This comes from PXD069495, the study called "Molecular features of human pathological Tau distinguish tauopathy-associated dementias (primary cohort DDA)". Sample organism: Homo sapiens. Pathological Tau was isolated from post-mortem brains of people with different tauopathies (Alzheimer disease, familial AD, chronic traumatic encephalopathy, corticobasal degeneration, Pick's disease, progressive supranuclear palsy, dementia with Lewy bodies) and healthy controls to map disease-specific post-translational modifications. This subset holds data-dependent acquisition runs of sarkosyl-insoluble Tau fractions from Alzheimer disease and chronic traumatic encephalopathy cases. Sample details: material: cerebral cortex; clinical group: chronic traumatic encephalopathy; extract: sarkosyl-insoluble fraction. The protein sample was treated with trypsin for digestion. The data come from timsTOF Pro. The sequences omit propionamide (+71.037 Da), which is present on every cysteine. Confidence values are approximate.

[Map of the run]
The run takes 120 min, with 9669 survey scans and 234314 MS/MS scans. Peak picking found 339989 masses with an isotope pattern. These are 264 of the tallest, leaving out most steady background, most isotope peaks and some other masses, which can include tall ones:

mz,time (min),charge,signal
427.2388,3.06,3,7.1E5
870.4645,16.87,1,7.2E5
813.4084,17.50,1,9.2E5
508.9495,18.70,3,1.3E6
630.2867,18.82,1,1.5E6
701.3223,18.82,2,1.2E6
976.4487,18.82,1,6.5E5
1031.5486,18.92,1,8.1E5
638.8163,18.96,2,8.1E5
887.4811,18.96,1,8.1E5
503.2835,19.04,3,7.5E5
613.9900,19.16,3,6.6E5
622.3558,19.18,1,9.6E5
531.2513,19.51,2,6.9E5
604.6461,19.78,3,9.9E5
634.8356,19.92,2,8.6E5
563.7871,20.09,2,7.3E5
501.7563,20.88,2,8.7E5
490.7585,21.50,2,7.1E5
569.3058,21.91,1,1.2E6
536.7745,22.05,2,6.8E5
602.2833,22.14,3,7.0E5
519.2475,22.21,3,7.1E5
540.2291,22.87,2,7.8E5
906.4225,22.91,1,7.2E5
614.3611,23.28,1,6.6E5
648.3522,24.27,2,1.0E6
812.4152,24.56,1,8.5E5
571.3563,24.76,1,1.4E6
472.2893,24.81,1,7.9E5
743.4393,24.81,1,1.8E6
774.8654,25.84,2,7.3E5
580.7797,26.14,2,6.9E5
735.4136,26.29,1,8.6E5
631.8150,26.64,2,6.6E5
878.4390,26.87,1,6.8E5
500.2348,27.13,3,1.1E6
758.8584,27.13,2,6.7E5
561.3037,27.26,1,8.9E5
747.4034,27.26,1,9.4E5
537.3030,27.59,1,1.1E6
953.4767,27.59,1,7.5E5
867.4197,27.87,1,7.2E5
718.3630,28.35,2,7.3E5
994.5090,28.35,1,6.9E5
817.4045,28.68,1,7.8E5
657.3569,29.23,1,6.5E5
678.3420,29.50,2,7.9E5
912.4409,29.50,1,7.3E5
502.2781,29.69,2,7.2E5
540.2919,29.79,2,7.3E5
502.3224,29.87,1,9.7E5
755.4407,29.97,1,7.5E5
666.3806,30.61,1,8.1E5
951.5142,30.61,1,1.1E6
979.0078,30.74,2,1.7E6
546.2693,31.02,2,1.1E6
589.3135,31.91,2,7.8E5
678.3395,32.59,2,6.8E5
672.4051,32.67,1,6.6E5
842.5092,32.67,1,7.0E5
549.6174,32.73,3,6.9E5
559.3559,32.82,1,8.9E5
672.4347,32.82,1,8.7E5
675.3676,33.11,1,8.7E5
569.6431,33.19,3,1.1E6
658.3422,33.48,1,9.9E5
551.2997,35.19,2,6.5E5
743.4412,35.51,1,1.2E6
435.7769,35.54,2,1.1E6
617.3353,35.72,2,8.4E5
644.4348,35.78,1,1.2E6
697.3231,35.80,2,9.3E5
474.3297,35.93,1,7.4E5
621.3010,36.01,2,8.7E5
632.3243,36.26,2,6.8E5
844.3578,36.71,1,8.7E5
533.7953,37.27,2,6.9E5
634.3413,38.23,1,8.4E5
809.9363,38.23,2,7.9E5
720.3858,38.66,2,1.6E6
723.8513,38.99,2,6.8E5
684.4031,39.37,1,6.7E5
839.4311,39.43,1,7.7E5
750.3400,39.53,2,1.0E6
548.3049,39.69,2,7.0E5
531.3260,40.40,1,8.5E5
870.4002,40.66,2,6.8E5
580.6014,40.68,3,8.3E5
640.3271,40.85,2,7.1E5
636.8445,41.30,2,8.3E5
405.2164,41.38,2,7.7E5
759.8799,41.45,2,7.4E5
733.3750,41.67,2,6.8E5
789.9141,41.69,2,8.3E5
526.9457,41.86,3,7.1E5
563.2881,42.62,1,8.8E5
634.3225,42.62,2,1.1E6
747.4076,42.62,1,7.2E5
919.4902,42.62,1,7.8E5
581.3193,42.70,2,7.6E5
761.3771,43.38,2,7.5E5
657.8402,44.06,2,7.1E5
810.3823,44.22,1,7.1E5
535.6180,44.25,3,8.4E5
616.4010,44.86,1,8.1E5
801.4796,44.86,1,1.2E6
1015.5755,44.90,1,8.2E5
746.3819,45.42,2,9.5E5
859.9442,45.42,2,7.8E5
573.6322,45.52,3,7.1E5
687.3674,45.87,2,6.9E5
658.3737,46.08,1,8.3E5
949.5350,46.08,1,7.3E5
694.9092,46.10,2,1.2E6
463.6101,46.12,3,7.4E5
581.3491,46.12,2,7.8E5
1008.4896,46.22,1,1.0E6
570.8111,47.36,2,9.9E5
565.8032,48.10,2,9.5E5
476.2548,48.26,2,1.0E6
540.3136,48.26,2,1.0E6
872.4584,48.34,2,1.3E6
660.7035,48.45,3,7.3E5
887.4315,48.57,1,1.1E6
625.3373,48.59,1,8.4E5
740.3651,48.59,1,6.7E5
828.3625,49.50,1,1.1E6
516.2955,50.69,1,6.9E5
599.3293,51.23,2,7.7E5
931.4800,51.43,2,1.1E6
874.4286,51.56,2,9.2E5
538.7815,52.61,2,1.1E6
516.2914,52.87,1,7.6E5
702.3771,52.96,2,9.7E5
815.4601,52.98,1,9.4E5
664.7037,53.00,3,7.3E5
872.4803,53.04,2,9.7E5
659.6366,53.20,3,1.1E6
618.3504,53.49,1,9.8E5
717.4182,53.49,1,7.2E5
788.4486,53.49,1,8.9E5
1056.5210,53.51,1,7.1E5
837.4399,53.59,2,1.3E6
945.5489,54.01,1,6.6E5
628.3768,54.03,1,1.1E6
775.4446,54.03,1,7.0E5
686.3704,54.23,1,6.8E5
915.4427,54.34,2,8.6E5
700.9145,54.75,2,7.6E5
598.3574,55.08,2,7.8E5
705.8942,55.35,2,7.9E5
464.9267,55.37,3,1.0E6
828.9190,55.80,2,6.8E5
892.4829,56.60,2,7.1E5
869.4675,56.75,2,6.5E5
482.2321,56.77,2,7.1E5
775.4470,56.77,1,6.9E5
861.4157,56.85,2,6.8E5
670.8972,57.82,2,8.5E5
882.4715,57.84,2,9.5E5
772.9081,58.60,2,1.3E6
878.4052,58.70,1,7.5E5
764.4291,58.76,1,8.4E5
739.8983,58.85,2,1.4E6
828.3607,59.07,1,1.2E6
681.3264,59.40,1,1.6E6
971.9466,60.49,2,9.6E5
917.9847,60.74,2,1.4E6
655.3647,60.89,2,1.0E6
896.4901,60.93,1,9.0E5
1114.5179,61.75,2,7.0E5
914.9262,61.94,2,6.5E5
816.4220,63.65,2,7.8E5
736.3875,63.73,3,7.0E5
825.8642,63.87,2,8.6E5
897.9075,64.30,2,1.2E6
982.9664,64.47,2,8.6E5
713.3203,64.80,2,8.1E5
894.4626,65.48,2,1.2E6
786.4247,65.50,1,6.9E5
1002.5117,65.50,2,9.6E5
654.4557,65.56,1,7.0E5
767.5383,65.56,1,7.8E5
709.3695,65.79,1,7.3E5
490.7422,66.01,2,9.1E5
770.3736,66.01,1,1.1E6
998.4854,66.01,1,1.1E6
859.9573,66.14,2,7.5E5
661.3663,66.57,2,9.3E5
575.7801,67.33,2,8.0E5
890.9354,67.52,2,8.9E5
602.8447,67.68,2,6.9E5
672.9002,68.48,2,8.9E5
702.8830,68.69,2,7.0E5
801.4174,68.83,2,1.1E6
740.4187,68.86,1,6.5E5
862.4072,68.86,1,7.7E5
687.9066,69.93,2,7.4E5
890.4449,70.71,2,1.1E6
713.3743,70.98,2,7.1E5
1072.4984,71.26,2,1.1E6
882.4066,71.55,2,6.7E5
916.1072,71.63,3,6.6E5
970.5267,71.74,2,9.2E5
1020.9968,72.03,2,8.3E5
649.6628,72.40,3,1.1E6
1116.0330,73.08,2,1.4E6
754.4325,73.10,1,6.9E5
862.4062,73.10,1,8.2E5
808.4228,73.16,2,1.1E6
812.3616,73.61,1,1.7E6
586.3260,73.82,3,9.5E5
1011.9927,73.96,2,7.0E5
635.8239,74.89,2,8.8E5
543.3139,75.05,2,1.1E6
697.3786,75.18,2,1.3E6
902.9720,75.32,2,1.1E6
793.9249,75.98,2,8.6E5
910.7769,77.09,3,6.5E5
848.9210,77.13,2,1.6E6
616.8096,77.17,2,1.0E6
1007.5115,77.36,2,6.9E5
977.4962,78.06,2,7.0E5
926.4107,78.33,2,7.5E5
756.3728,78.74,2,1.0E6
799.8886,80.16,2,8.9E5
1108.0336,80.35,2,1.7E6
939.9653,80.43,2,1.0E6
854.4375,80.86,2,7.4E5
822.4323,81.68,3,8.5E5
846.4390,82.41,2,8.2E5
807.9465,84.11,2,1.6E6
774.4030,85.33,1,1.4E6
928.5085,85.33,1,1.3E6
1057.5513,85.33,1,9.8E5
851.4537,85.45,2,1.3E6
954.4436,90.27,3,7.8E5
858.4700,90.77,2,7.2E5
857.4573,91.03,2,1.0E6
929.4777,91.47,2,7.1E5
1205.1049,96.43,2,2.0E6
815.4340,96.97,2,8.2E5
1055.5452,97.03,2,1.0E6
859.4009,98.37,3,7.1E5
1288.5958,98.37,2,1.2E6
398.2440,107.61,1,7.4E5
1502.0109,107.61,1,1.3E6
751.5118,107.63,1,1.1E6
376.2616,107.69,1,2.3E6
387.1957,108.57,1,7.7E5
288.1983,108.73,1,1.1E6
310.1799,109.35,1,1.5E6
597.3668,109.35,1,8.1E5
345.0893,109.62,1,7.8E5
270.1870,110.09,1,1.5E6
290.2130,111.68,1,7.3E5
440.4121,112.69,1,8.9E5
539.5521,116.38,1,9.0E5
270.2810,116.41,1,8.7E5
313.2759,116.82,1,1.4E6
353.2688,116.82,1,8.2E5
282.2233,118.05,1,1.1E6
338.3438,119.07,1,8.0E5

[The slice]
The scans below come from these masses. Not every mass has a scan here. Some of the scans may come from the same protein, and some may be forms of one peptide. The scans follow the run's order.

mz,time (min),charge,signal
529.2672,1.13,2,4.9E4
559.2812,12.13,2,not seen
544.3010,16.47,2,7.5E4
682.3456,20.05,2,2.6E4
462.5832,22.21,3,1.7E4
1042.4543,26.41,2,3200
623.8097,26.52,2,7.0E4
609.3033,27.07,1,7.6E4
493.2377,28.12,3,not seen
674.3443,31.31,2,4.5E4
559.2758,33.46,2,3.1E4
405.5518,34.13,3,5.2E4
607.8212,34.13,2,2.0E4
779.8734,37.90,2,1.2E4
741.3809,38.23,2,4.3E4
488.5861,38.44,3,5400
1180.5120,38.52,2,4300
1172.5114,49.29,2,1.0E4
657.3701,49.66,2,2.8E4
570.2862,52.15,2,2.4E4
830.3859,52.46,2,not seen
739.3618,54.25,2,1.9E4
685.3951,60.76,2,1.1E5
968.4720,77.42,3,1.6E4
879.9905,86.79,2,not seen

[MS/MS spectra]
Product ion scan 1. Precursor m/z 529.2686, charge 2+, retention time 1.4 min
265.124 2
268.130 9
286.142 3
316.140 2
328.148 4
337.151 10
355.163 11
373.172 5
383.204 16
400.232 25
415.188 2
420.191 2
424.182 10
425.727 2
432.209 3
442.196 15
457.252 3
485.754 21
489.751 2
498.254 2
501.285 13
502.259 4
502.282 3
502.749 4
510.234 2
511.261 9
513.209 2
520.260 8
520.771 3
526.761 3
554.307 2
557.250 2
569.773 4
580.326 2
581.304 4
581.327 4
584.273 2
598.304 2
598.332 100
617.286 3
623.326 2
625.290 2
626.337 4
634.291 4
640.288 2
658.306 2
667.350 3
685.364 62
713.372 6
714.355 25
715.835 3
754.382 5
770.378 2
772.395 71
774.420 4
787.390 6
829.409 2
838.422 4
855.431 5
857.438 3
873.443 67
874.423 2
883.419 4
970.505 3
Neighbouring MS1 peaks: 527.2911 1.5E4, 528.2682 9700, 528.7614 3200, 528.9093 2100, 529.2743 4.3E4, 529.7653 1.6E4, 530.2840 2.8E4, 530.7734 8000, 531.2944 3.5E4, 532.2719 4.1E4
Putative peptide: SPTSSPTPQR
P(correct): 99%
Ions assigned: 268.130 = b3-18 | 286.142 = b3 | 355.163 = b4-18 | 373.172 = b4 | 383.204 = y3-17 | 400.232 = y3 | 442.196 = b5-18 | 485.754 = y9(2+) | 501.285 = y4 | 520.260 = prec-18(2+) | 557.250 = b6 | 580.326 = y5-18 | 581.304 = y5-17 | 598.332 = y5 | 640.288 = b7-18 | 658.306 = b7 | 667.350 = y6-18 | 685.364 = y6 | 754.382 = y7-18 | 772.395 = y7 | 855.431 = y8-18 | 873.443 = y8 | 883.419 = b9 | 970.505 = y9

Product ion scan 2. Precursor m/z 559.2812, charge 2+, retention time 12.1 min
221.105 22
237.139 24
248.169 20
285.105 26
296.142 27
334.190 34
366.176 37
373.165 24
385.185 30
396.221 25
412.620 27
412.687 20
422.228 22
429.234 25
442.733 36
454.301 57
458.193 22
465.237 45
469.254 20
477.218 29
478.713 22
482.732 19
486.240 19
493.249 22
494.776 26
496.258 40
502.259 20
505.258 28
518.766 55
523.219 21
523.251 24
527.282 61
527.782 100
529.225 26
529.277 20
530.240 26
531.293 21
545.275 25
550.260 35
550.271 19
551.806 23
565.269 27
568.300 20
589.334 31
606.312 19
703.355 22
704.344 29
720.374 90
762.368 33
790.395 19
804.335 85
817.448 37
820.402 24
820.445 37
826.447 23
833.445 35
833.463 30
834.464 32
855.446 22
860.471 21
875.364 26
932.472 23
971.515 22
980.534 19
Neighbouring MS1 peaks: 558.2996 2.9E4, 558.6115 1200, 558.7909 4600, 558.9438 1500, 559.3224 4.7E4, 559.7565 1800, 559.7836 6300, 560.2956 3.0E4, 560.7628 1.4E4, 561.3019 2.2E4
Putative peptide: M[Oxidation]HLMINNTK
P(correct): 25%
Ions assigned: 221.105 = b2-64 | 285.105 = b2 | 334.190 = b3-64 | 477.218 = b8-18(2+) | 527.282 = prec-64(2+) | 529.225 = b4 | 550.271 = prec-18(2+) | 589.334 = y5 | 703.355 = y6-17 | 720.374 = y6 | 833.463 = y7 | 834.464 = y7 M+1

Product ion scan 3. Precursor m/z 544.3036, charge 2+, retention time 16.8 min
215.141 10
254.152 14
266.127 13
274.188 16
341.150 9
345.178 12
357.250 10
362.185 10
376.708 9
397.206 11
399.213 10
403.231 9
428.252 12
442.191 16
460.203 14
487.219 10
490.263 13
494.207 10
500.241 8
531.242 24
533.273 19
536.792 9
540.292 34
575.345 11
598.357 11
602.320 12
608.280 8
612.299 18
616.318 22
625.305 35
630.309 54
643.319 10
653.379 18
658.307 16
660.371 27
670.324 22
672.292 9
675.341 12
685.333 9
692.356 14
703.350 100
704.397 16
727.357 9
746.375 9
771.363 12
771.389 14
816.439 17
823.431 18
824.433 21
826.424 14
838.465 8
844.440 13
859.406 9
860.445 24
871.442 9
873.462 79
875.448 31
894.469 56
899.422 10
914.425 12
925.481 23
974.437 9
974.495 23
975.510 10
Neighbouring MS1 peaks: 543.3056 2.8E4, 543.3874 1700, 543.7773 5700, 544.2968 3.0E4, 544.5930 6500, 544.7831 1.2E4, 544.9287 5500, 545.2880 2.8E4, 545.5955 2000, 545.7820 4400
Putative peptide: unassigned

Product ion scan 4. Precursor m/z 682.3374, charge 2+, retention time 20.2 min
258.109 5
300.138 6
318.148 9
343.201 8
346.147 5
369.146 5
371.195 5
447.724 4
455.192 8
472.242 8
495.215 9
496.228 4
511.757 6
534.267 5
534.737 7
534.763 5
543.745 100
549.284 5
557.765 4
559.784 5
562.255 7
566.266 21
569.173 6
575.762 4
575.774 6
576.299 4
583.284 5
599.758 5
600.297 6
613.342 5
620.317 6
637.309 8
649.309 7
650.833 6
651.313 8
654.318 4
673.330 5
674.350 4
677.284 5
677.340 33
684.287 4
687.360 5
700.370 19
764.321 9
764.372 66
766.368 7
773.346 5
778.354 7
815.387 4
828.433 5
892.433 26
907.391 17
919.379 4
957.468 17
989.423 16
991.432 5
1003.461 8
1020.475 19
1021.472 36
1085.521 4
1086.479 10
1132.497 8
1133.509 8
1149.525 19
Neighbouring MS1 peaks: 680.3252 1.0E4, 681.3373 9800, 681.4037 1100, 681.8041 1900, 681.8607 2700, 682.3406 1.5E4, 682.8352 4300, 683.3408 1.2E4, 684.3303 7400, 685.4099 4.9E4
Putative peptide: TLQEQSGAM[Oxidation]NIR
P(correct): 99%
Ions assigned: 343.201 = b3 | 371.195 = internal LQE | 472.242 = b4 | 549.284 = y4 | 566.266 = y10-18(2+) | 600.297 = b5 | 613.342 = y6-64 | 620.317 = y5 | 673.330 = prec-18(2+) | 677.340 = y6 | 700.370 = y7-64 | 764.372 = y7 | 815.387 = b8 | 828.433 = y8-64 | 892.433 = y8 | 1003.461 = y9-18 | 1021.472 = y9 | 1132.497 = y10-17 | 1133.509 = y10-17 M+1 | 1149.525 = y10

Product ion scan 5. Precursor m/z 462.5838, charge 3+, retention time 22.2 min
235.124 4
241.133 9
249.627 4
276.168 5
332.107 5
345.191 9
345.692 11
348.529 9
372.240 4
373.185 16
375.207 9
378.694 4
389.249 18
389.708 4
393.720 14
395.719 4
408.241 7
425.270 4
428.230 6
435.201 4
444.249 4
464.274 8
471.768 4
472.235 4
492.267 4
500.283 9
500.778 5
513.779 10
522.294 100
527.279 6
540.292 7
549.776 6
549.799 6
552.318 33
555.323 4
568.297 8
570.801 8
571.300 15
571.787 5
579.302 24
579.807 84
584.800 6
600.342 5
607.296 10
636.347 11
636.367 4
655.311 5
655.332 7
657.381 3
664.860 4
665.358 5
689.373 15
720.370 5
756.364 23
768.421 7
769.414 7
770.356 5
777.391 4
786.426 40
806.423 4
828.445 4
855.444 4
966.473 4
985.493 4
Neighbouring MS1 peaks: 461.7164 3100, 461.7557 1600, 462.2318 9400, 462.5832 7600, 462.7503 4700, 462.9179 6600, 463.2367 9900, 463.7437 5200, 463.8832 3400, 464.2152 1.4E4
Putative peptide: GGLDTRPHYITR
P(correct): 99%
Ions assigned: 276.168 = y2 | 345.191 = y5(2+) | 373.185 = internal DTR | 389.249 = y3 | 393.720 = y6(2+) | 471.768 = y7(2+) | 492.267 = internal TRPH | 513.779 = y8-17(2+) | 522.294 = y8(2+) | 552.318 = y4 | 570.801 = y9-18(2+) | 571.300 = y9-17(2+) | 579.807 = y9(2+) | 636.347 = y10(2+) | 664.860 = y11(2+) | 665.358 = y11(2+) M+1 | 689.373 = y5 | 768.421 = y6-18 | 769.414 = y6-17 | 786.426 = y6

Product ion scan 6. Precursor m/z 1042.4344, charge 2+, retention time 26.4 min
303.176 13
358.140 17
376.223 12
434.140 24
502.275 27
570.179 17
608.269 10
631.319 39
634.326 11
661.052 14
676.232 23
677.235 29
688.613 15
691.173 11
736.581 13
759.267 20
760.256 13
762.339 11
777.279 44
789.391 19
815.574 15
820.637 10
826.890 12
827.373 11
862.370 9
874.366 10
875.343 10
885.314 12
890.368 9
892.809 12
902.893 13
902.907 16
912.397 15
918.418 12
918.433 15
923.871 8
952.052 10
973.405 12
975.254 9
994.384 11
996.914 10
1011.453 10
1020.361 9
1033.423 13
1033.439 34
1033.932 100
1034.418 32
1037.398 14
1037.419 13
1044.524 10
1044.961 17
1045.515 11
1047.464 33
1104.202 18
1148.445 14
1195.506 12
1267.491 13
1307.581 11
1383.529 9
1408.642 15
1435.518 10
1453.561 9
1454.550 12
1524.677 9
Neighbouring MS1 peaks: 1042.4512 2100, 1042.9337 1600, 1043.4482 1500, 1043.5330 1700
Putative peptide: SCGDQNTLM[Oxidation]EESAEQAQR
P(correct): 99%
Ions assigned: 303.176 = y2 | 434.140 = b4 | 502.275 = y4 | 631.319 = y5 | 676.232 = b6 | 759.267 = b7-18 | 760.256 = b7-17 | 777.279 = b7 | 789.391 = y7 | 862.370 = a8 | 874.366 = y15-18(2+) | 890.368 = b8 | 902.893 = y16-18(2+) | 918.433 = y8 | 973.405 = b9-64 | 1020.361 = b9-17 | 1033.439 = prec-18(2+) | 1033.932 = prec-17(2+) | 1037.398 = b9 | 1047.464 = y9 | 1148.445 = b10-18 | 1307.581 = y11 | 1408.642 = y12 | 1435.518 = b13-18 | 1453.561 = b13

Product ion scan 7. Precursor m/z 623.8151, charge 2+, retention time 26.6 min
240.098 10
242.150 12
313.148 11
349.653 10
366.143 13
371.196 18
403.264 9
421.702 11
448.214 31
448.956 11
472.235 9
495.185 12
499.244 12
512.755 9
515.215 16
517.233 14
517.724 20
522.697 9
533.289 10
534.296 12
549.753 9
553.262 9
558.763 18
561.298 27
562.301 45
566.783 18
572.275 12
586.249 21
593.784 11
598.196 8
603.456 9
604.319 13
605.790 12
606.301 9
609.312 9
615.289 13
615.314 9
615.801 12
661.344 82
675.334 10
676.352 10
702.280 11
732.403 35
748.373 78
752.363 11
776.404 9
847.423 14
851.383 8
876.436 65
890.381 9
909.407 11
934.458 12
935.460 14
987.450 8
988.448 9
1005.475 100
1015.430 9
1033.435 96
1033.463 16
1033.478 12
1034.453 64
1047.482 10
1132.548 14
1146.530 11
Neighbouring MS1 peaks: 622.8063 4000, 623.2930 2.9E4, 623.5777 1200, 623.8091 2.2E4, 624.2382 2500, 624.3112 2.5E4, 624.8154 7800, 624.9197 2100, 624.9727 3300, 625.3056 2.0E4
Putative peptide: LQEQSGAMNIR
P(correct): 99%
Ions assigned: 242.150 = b2 | 371.196 = b3 | 499.244 = b4 | 533.289 = y4 | 558.763 = y10-17(2+) | 604.319 = y5 | 615.289 = prec-17(2+) | 661.344 = y6 | 748.373 = y7 | 876.436 = y8 | 987.450 = y9-18 | 988.448 = y9-17 | 1005.475 = y9

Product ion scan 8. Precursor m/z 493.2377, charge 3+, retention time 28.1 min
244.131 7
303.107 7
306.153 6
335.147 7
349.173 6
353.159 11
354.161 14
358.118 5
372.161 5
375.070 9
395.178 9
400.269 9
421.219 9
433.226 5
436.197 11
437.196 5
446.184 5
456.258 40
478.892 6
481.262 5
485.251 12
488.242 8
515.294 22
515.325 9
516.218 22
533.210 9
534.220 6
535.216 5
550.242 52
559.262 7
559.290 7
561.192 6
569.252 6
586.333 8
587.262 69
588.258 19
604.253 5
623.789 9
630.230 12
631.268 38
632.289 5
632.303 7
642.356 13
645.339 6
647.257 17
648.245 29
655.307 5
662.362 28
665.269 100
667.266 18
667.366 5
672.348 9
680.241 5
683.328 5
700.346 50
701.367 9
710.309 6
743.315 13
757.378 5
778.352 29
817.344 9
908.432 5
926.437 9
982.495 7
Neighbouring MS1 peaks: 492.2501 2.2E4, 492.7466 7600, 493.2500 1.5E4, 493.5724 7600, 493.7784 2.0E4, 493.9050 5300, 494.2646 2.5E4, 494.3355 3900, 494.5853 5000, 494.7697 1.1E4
Putative peptide: SQHYALLDNSCR
P(correct): 99%
Ions assigned: 335.147 = b3-18 | 353.159 = b3 | 436.197 = y3 | 485.251 = internal HYAL | 516.218 = b4 | 533.210 = y4-17 | 550.242 = y4 | 559.262 = a5 | 569.252 = b5-18 | 587.262 = b5 | 647.257 = y5-18 | 648.245 = y5-17 | 665.269 = y5 | 672.348 = a6 | 683.328 = b6-17 | 700.346 = b6 | 778.352 = y6

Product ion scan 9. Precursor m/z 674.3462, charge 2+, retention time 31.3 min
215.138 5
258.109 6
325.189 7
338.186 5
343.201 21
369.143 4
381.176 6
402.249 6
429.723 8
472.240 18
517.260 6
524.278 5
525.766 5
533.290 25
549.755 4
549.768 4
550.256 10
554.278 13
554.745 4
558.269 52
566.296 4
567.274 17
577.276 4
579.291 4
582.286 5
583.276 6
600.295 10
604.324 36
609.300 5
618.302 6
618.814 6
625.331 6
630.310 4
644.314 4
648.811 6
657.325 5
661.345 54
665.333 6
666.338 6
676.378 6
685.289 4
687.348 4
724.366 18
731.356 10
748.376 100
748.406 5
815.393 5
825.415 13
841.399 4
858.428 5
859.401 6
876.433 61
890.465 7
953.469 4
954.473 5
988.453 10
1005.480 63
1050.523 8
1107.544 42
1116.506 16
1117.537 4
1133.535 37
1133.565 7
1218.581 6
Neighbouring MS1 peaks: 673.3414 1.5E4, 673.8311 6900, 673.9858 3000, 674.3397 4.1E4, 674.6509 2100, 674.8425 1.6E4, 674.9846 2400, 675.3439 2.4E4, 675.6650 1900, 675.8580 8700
Against scan 4, the neutral mass is about 15.98 Da lighter. The peaks in common include that scan's b3, b4, b5 and b8. Shifted by that mass: scan 4's y4 to 533.290, y5 to 604.324, y6 to 661.345, y7 to 748.376, y8 to 876.433.
Putative peptide: TLQEQSGAMNIR
P(correct): 99%
Ions assigned: 215.138 = b2 | 258.109 = internal QE | 325.189 = b3-18 | 343.201 = b3 | 402.249 = y3 | 429.723 = y8-18(2+) | 472.240 = b4 | 533.290 = y4 | 558.269 = y10-18(2+) | 567.274 = y10(2+) | 582.286 = b5-18 | 583.276 = b5-17 | 600.295 = b5 | 604.324 = y5 | 644.314 = y6-17 | 661.345 = y6 | 665.333 = prec-18(2+) | 731.356 = y7-17 | 748.376 = y7 | 815.393 = b8 | 858.428 = y8-18 | 859.401 = y8-17 | 876.433 = y8 | 988.453 = y9-17 | 1005.480 = y9 | 1116.506 = y10-17 | 1133.535 = y10
Looks chimeric with: LQGPQTSAEVYR, charge 2, m/z 674.85; its peaks: 566.296 = y4 | 625.331 = b6 | 724.366 = y6 | 825.415 = y7 | 953.469 = y8 | 1050.523 = y9 | 1107.544 = y10

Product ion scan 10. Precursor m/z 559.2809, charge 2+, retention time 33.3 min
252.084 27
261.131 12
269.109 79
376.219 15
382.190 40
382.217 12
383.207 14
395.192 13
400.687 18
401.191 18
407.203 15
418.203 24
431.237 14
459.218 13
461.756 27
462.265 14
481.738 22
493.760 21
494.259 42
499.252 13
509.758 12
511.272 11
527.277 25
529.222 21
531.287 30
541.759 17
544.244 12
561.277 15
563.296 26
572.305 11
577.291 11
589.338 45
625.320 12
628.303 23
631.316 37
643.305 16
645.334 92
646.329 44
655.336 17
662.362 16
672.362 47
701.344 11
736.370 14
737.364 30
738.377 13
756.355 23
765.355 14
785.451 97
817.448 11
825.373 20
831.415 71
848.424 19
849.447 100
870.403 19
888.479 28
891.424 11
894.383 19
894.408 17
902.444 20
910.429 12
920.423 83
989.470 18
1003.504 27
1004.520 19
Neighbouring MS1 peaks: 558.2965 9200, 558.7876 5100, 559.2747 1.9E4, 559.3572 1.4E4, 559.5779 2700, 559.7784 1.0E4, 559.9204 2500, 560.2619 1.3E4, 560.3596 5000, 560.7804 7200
Putative peptide: MHLM[Oxidation]INNTK
P(correct): 99%
Ions assigned: 269.109 = b2 | 382.190 = b3 | 459.218 = y4-17 | 493.760 = y8(2+) | 511.272 = internal HLM[Oxidation]I | 529.222 = b4 | 572.305 = y5-17 | 589.338 = y5 | 736.370 = y6 | 756.355 = b6 | 785.451 = y7-64 | 849.447 = y7 | 870.403 = b7

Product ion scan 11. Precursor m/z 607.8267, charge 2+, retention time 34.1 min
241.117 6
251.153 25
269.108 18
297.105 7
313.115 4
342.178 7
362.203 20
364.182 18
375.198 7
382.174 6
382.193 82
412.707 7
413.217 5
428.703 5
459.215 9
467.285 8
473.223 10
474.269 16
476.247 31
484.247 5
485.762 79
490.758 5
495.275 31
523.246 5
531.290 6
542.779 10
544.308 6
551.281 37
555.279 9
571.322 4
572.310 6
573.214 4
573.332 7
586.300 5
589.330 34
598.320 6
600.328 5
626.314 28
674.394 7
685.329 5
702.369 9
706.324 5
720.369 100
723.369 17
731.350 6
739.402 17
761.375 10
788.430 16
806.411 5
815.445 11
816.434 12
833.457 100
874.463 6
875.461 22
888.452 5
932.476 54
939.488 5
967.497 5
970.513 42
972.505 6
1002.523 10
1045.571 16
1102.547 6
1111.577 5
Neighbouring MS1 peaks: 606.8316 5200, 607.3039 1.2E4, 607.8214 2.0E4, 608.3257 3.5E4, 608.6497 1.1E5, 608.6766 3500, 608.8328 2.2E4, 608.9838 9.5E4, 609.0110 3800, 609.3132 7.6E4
Relative to scan 10, the neutral mass is about 97.09 Da heavier. Shared peaks include that scan's y5. Shifted by that mass: that scan's b4 to 626.314 (b5 here), b7 to 967.497 (b8 here), y6 to 833.457 (y7 here).
Putative peptide: IMHLMINNTK
P(correct): 99%
Ions assigned: 251.153 = internal HL | 269.108 = internal MH | 342.178 = internal INN | 362.203 = y3 | 364.182 = b3-18 | 382.193 = b3 | 459.215 = y4-17 | 476.247 = y4 | 484.247 = b8(2+) | 485.762 = y8(2+) | 495.275 = b4 | 551.281 = y9(2+) | 571.322 = y5-18 | 572.310 = y5-17 | 589.330 = y5 | 598.320 = a5 | 626.314 = b5 | 702.369 = y6-18 | 720.369 = y6 | 739.402 = b6 | 815.445 = y7-18 | 816.434 = y7-17 | 833.457 = y7 | 939.488 = a8 | 967.497 = b8 | 970.513 = y8

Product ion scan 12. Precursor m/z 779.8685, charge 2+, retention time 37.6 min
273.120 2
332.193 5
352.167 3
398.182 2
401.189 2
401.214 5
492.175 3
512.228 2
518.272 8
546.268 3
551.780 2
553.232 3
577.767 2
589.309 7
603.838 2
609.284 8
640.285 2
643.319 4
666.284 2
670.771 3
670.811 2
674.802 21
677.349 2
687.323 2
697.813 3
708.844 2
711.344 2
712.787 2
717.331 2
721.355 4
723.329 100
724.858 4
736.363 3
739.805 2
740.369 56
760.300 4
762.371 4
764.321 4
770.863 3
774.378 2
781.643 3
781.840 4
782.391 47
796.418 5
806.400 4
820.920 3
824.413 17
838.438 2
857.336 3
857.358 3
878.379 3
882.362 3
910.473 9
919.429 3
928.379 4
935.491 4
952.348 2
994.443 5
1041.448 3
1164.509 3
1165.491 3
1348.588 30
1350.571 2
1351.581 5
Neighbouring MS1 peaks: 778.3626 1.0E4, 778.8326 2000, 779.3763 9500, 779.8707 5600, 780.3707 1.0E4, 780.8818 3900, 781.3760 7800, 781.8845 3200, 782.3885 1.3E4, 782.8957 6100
Putative peptide: LPPSSQACDAWAGGK
P(correct): 99%
Ions assigned: 332.193 = y4 | 518.272 = y5 | 589.309 = y6 | 666.284 = y13-17(2+) | 674.802 = y13(2+) | 723.329 = y14(2+) | 770.863 = prec-18(2+) | 878.379 = y8 | 1164.509 = y11 | 1348.588 = y13

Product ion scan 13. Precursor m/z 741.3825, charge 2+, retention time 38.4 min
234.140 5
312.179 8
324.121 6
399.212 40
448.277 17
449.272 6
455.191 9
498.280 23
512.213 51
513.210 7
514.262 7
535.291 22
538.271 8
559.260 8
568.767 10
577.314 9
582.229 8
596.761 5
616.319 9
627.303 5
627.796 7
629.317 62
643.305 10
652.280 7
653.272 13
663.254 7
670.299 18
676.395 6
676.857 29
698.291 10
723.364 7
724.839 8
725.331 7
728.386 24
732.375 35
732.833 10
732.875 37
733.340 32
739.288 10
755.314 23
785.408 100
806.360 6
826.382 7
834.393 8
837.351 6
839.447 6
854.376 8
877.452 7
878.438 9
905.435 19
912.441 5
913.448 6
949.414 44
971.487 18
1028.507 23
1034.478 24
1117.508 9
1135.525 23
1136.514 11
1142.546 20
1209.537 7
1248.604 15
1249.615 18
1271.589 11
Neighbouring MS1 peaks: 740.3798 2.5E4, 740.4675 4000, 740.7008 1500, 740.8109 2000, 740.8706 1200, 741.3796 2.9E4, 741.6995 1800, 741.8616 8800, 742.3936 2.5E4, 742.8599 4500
Putative peptide: EIRDEYVETLSK
P(correct): 99%
Ions assigned: 234.140 = y2 | 448.277 = y4 | 514.262 = b4 | 559.260 = b9-18(2+) | 577.314 = y5 | 643.305 = b5 | 676.395 = y6 | 676.857 = y11(2+) | 732.375 = prec-18(2+) | 732.875 = prec-17(2+) | 806.360 = b6 | 839.447 = y7 | 905.435 = b7 | 1034.478 = b8 | 1117.508 = b9-18 | 1135.525 = b9 | 1248.604 = b10 | 1249.615 = b10 M+1

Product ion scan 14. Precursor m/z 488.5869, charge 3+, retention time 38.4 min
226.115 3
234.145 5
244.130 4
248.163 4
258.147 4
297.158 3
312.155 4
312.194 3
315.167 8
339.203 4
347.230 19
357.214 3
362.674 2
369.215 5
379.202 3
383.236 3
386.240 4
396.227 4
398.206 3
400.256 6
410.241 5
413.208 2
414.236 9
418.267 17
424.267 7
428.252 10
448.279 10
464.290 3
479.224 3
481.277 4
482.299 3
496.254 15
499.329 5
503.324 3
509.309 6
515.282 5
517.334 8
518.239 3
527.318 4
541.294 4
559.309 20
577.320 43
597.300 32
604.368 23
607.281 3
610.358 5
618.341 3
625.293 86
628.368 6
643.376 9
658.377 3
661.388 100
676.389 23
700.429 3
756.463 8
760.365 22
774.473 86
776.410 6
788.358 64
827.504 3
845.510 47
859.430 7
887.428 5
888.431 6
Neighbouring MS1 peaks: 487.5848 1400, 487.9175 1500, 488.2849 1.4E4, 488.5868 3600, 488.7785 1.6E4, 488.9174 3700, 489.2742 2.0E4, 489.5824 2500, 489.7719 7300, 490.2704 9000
Against scan 13, the neutral mass is about 18.01 Da lighter. The peaks in common include scan 13's y2, y4, y5 and y6. Shifted by that mass: that scan's b4 to 496.254, b5 to 625.293, b6 to 788.358, b7 to 887.428.
Putative peptide: [Glu->pyro-Glu]-EIRDEYVETLSK
P(correct): 65%
Ions assigned: 234.145 = y2 | 347.230 = y3 | 448.279 = y4 | 479.224 = b4-17 | 496.254 = b4 | 559.309 = y5-18 | 577.320 = y5 | 597.300 = a5 | 607.281 = b5-18 | 625.293 = b5 | 658.377 = y6-18 | 676.389 = y6 | 760.365 = a6 | 788.358 = b6 | 859.430 = a7 | 887.428 = b7

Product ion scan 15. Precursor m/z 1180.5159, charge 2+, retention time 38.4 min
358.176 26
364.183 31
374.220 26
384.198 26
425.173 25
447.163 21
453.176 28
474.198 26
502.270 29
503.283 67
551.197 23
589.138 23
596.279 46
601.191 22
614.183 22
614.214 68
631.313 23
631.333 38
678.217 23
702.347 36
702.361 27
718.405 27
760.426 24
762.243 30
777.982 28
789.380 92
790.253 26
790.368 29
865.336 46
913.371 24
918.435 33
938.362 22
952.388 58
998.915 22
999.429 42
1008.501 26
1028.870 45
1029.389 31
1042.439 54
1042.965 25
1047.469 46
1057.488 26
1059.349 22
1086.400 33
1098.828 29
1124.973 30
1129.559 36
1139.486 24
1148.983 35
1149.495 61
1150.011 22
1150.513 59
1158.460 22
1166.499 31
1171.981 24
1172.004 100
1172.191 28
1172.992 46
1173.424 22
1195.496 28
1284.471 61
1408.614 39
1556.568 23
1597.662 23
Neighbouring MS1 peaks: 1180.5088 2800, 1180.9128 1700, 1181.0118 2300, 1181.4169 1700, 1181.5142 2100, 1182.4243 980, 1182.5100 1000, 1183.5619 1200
Relative to scan 6, this peptide measures about 276.16 Da heavier. Recurring here: that scan's y4, y5, y7, y8, y9 and y12. Shifted by that mass: that scan's b6 to 952.388 (b8 here).
Putative peptide: LYSCGDQNTLM[Oxidation]EESAEQAQR
P(correct): 99%
Ions assigned: 364.183 = b3 | 374.220 = y3 | 502.270 = y4 | 631.313 = y5 | 702.347 = y6 | 789.380 = y7 | 918.435 = y8 | 952.388 = b8 | 998.915 = y17(2+) | 1042.439 = y18(2+) | 1047.469 = y9 | 1149.495 = b10-17 | 1166.499 = b10 | 1172.004 = prec-17(2+) | 1408.614 = y12

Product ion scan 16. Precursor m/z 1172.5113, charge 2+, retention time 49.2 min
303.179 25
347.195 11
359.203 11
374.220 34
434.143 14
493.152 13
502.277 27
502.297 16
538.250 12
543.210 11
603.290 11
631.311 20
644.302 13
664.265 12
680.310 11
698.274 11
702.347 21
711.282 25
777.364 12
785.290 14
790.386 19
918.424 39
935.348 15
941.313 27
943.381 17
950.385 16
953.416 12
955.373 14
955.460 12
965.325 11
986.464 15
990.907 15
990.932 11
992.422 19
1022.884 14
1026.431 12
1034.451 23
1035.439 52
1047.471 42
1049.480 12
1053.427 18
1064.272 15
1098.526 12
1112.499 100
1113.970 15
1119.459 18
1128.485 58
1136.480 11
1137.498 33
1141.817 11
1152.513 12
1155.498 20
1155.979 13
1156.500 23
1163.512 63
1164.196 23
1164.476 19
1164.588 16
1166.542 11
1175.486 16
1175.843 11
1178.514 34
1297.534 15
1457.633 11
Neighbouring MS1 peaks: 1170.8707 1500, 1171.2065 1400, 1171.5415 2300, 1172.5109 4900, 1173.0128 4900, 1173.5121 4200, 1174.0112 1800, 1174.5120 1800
Against scan 15, the neutral mass is about 16.01 Da lighter. Recurring here: scan 15's y3, y4, y5, y6, y8 and y9. Moved by the same mass, divided by the ion's charge: scan 15's y17(2+) to 990.932, y18(2+) to 1034.451.
Putative peptide: LYSCGDQNTLMEESAEQAQR
P(correct): 99%
Ions assigned: 303.179 = y2 | 374.220 = y3 | 502.277 = y4 | 631.311 = y5 | 702.347 = y6 | 918.424 = y8 | 935.348 = b8-17 | 990.932 = y17(2+) | 1034.451 = y18(2+) | 1035.439 = b9-18 | 1047.471 = y9 | 1053.427 = b9 | 1163.512 = prec-18(2+) | 1178.514 = y10 | 1297.534 = b11

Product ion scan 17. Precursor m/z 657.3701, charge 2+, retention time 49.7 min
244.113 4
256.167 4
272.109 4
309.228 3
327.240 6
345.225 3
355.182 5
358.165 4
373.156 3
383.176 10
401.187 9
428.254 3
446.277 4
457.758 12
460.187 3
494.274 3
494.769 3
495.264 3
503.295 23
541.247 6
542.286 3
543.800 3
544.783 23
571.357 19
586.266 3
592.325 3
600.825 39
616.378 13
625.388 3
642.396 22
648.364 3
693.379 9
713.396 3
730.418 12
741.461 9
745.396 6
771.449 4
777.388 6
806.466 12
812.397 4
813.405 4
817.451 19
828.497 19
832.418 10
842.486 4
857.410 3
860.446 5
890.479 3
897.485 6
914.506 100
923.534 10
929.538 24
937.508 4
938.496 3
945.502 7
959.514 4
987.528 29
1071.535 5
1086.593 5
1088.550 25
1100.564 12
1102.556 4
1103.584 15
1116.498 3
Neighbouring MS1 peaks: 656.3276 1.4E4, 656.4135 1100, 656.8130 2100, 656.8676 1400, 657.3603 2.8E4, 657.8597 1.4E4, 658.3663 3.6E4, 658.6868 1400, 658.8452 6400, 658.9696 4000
Putative peptide: IPCTSVAPSLVR
P(correct): 99%
Ions assigned: 373.156 = internal PCT | 460.187 = internal PCTS | 571.357 = y5 | 600.825 = y11(2+) | 642.396 = y6 | 648.364 = prec-18(2+) | 741.461 = y7 | 828.497 = y8 | 929.538 = y9 | 1103.584 = y10
Looks chimeric with: NVYMLATTVSSK, charge 2, m/z 657.35; its peaks: 693.379 = y7 | 806.466 = y8 | 937.508 = y9 | 1100.564 = y10

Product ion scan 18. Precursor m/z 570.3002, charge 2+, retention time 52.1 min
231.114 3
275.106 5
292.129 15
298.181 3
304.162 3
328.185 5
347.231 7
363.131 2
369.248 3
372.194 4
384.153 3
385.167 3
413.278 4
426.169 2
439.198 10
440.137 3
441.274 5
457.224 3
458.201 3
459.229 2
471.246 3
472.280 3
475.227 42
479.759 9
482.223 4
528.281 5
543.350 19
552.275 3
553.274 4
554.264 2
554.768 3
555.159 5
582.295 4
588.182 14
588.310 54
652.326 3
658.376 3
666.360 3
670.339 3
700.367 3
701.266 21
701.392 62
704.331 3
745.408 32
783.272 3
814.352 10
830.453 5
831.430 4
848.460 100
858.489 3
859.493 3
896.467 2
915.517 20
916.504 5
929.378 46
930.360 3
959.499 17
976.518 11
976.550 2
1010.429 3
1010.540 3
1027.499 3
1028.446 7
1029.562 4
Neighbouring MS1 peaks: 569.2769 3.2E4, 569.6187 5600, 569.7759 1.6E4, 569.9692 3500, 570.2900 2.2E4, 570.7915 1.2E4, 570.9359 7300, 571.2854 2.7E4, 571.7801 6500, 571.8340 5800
Putative peptide: YQFLLGNER
P(correct): 99%
Ions assigned: 275.106 = b2-17 | 292.129 = b2 | 304.162 = y2 | 439.198 = b3 | 458.201 = y4-17 | 475.227 = y4 | 479.759 = y8-18(2+) | 552.275 = b4 | 588.310 = y5 | 701.392 = y6 | 830.453 = y7-18 | 831.430 = y7-17 | 848.460 = y7 | 959.499 = y8-17 | 976.518 = y8

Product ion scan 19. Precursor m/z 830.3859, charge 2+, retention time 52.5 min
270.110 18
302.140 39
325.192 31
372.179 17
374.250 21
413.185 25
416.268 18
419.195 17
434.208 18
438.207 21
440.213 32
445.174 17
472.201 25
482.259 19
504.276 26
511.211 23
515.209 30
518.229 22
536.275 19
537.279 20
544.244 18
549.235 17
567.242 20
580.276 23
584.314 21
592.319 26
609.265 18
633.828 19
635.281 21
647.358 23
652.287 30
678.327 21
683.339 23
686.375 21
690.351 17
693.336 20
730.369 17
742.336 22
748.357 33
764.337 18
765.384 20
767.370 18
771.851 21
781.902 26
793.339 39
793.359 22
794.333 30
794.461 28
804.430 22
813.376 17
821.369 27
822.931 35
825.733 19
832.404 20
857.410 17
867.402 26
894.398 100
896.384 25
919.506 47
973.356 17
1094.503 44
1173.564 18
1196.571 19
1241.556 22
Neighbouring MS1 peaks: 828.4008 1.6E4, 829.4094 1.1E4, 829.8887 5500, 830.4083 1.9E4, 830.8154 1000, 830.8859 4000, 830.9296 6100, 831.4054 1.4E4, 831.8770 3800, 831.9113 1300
Putative peptide: TAEYTSITDCIDTR
P(correct): 90%
Ions assigned: 302.140 = b3 | 504.276 = y4 | 678.327 = y5 | 748.357 = b7-18 | 793.359 = y6 | 821.369 = prec-18(2+) | 867.402 = b8 | 894.398 = y7 | 1094.503 = y9

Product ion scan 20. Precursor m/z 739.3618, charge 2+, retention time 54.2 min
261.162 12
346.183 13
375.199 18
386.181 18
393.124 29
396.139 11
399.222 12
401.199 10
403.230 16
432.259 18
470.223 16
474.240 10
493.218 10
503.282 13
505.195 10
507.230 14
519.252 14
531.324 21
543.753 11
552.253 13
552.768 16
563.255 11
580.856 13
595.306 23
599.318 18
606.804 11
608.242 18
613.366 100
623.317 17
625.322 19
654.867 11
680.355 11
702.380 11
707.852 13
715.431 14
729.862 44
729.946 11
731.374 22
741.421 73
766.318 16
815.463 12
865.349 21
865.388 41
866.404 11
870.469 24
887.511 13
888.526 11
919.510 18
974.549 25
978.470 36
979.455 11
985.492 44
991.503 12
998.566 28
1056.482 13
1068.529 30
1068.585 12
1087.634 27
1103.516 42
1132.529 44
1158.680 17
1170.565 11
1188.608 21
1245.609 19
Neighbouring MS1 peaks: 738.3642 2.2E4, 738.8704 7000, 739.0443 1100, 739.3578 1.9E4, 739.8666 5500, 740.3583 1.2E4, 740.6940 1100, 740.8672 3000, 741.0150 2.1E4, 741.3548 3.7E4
Putative peptide: TMLM[Oxidation]DEQPLLDR
P(correct): 99%
Ions assigned: 346.183 = b3 | 403.230 = y3 | 493.218 = b4 | 505.195 = internal LM[Oxidation]DE | 608.242 = b5 | 613.366 = y5 | 623.317 = y10(2+) | 741.421 = y6 | 865.349 = b7 | 870.469 = y7 | 985.492 = y8 | 1068.529 = y9-64 | 1132.529 = y9 | 1170.565 = b10-18 | 1245.609 = y10

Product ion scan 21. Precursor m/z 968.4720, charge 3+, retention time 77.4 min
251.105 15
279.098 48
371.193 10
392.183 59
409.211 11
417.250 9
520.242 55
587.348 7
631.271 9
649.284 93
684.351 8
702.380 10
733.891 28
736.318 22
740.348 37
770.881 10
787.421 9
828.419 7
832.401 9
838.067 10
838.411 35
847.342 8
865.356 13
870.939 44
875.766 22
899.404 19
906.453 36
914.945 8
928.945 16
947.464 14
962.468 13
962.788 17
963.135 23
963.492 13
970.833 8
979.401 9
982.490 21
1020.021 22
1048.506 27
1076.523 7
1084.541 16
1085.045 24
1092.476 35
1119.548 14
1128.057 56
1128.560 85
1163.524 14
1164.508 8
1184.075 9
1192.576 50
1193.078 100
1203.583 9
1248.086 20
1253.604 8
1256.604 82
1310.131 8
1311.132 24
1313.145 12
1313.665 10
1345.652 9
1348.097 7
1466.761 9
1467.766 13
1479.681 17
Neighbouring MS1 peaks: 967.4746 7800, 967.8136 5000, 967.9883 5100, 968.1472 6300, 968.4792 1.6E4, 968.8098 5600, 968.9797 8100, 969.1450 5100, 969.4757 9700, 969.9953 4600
Putative peptide: DYIQESENIASLHNQITACDAVLER
P(correct): 99%
Ions assigned: 251.105 = a2 | 279.098 = b2 | 371.193 = internal IQE | 392.183 = b3 | 417.250 = y3 | 520.242 = b4 | 587.348 = y5 | 631.271 = b5-18 | 649.284 = b5 | 702.380 = y6 | 736.318 = b6 | 770.881 = y13(2+) | 847.342 = b7-18 | 865.356 = b7 | 870.939 = y15(2+) | 875.766 = y23(3+) | 906.453 = y16(2+) | 947.464 = y8 | 962.468 = prec-18(3+) | 962.788 = prec-17(3+) | 979.401 = b8 | 1020.021 = y18(2+) | 1048.506 = y9 | 1084.541 = y19(2+) | 1085.045 = y19(2+) M+1 | 1092.476 = b9 | 1119.548 = y20-17(2+) | 1128.057 = y20(2+) | 1128.560 = y20(2+) M+1 | 1163.524 = b10 | 1184.075 = y21-17(2+) | 1192.576 = y21(2+) | 1193.078 = y21(2+) M+1 | 1248.086 = y22-17(2+) | 1256.604 = y22(2+) | 1313.145 = y23(2+)

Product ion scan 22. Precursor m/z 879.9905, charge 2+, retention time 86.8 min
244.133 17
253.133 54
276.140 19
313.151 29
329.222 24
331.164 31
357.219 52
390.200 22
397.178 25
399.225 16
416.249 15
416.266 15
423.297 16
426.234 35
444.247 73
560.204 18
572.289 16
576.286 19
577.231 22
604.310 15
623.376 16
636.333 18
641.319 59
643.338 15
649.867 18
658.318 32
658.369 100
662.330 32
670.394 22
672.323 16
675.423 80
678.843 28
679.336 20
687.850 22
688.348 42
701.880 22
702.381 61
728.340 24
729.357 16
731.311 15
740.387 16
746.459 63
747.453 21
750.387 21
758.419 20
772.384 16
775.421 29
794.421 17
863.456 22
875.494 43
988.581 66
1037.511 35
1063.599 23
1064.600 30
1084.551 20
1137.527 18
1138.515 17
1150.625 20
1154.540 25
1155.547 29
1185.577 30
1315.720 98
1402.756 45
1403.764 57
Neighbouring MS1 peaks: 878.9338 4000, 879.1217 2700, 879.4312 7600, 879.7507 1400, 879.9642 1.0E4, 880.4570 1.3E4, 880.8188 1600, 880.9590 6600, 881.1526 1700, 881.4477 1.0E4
Putative peptide: GSVISPTELEAPILVPH
P(correct): 99%
Ions assigned: 244.133 = b3 | 253.133 = y2 | 357.219 = b4 | 399.225 = internal ISPT | 416.249 = a5 | 423.297 = internal PILV | 426.234 = b5-18 | 444.247 = b5 | 641.319 = internal PTELEA | 658.369 = y12(2+) | 675.423 = y6 | 701.880 = y13(2+) | 746.459 = y7 | 758.419 = y14(2+) | 875.494 = y8 | 988.581 = y9 | 1084.551 = b11 | 1315.720 = y12 | 1402.756 = y13 | 1403.764 = y13 M+1

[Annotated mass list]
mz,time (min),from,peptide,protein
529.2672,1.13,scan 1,SPTSSPTPQR,DNM1
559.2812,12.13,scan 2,M[Oxidation]HLMINNTK (only a guess),"DNM1 (or a close relative), if the peptide is right"
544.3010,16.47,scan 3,no label,-
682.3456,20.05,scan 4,TLQEQSGAM[Oxidation]NIR,VPS52
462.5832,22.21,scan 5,GGLDTRPHYITR,VPS52
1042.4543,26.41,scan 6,SCGDQNTLM[Oxidation]EESAEQAQR,DNM1
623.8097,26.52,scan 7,LQEQSGAMNIR,VPS52
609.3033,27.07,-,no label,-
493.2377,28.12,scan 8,SQHYALLDNSCR,VPS52
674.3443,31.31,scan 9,TLQEQSGAMNIR,VPS52
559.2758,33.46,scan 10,MHLM[Oxidation]INNTK,DNM1 (or a close relative)
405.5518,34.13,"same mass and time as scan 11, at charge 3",IMHLMINNTK,DNM1 (or a close relative)
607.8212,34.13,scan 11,IMHLMINNTK,DNM1 (or a close relative)
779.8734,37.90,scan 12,LPPSSQACDAWAGGK,DGKQ
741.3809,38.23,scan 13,EIRDEYVETLSK,VPS52
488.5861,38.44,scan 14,[Glu->pyro-Glu]-EIRDEYVETLSK (uncertain),"VPS52, if the peptide is right"
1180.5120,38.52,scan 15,LYSCGDQNTLM[Oxidation]EESAEQAQR,DNM1
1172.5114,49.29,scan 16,LYSCGDQNTLMEESAEQAQR,DNM1
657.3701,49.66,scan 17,IPCTSVAPSLVR,DGKQ
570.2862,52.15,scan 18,YQFLLGNER,VPS52
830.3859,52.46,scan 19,TAEYTSITDCIDTR,TRPM3
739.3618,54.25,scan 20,TMLM[Oxidation]DEQPLLDR,DGKQ
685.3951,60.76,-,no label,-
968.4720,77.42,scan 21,DYIQESENIASLHNQITACDAVLER,VPS52
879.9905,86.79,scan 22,GSVISPTELEAPILVPH,VPS52

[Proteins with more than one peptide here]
- Scans 1, 6, 10, 11, 15 and 16: 5 peptides of Dynamin-1 (DNM1, Q05193). These scans cover residues 685-694, 705-724 and 774-783 of its 864 residues. 2 of the peptides could also come from a close relative. Scan 2 may belong here too.
- Scans 4, 5, 7, 8, 9, 13, 18, 21 and 22: 8 peptides of Vacuolar protein sorting-associated protein 52 homolog (VPS52, Q8N1B4). These scans cover residues 101-125, 146-157, 270-278, 283-294, 351-367, 384-395 and 500-511 of its 723 residues. Scan 14 may belong here too.
- Scans 12, 17 and 20: 3 peptides of Diacylglycerol kinase theta (DGKQ, P52824). These scans cover residues 106-117, 350-364 and 459-470 of its 942 residues.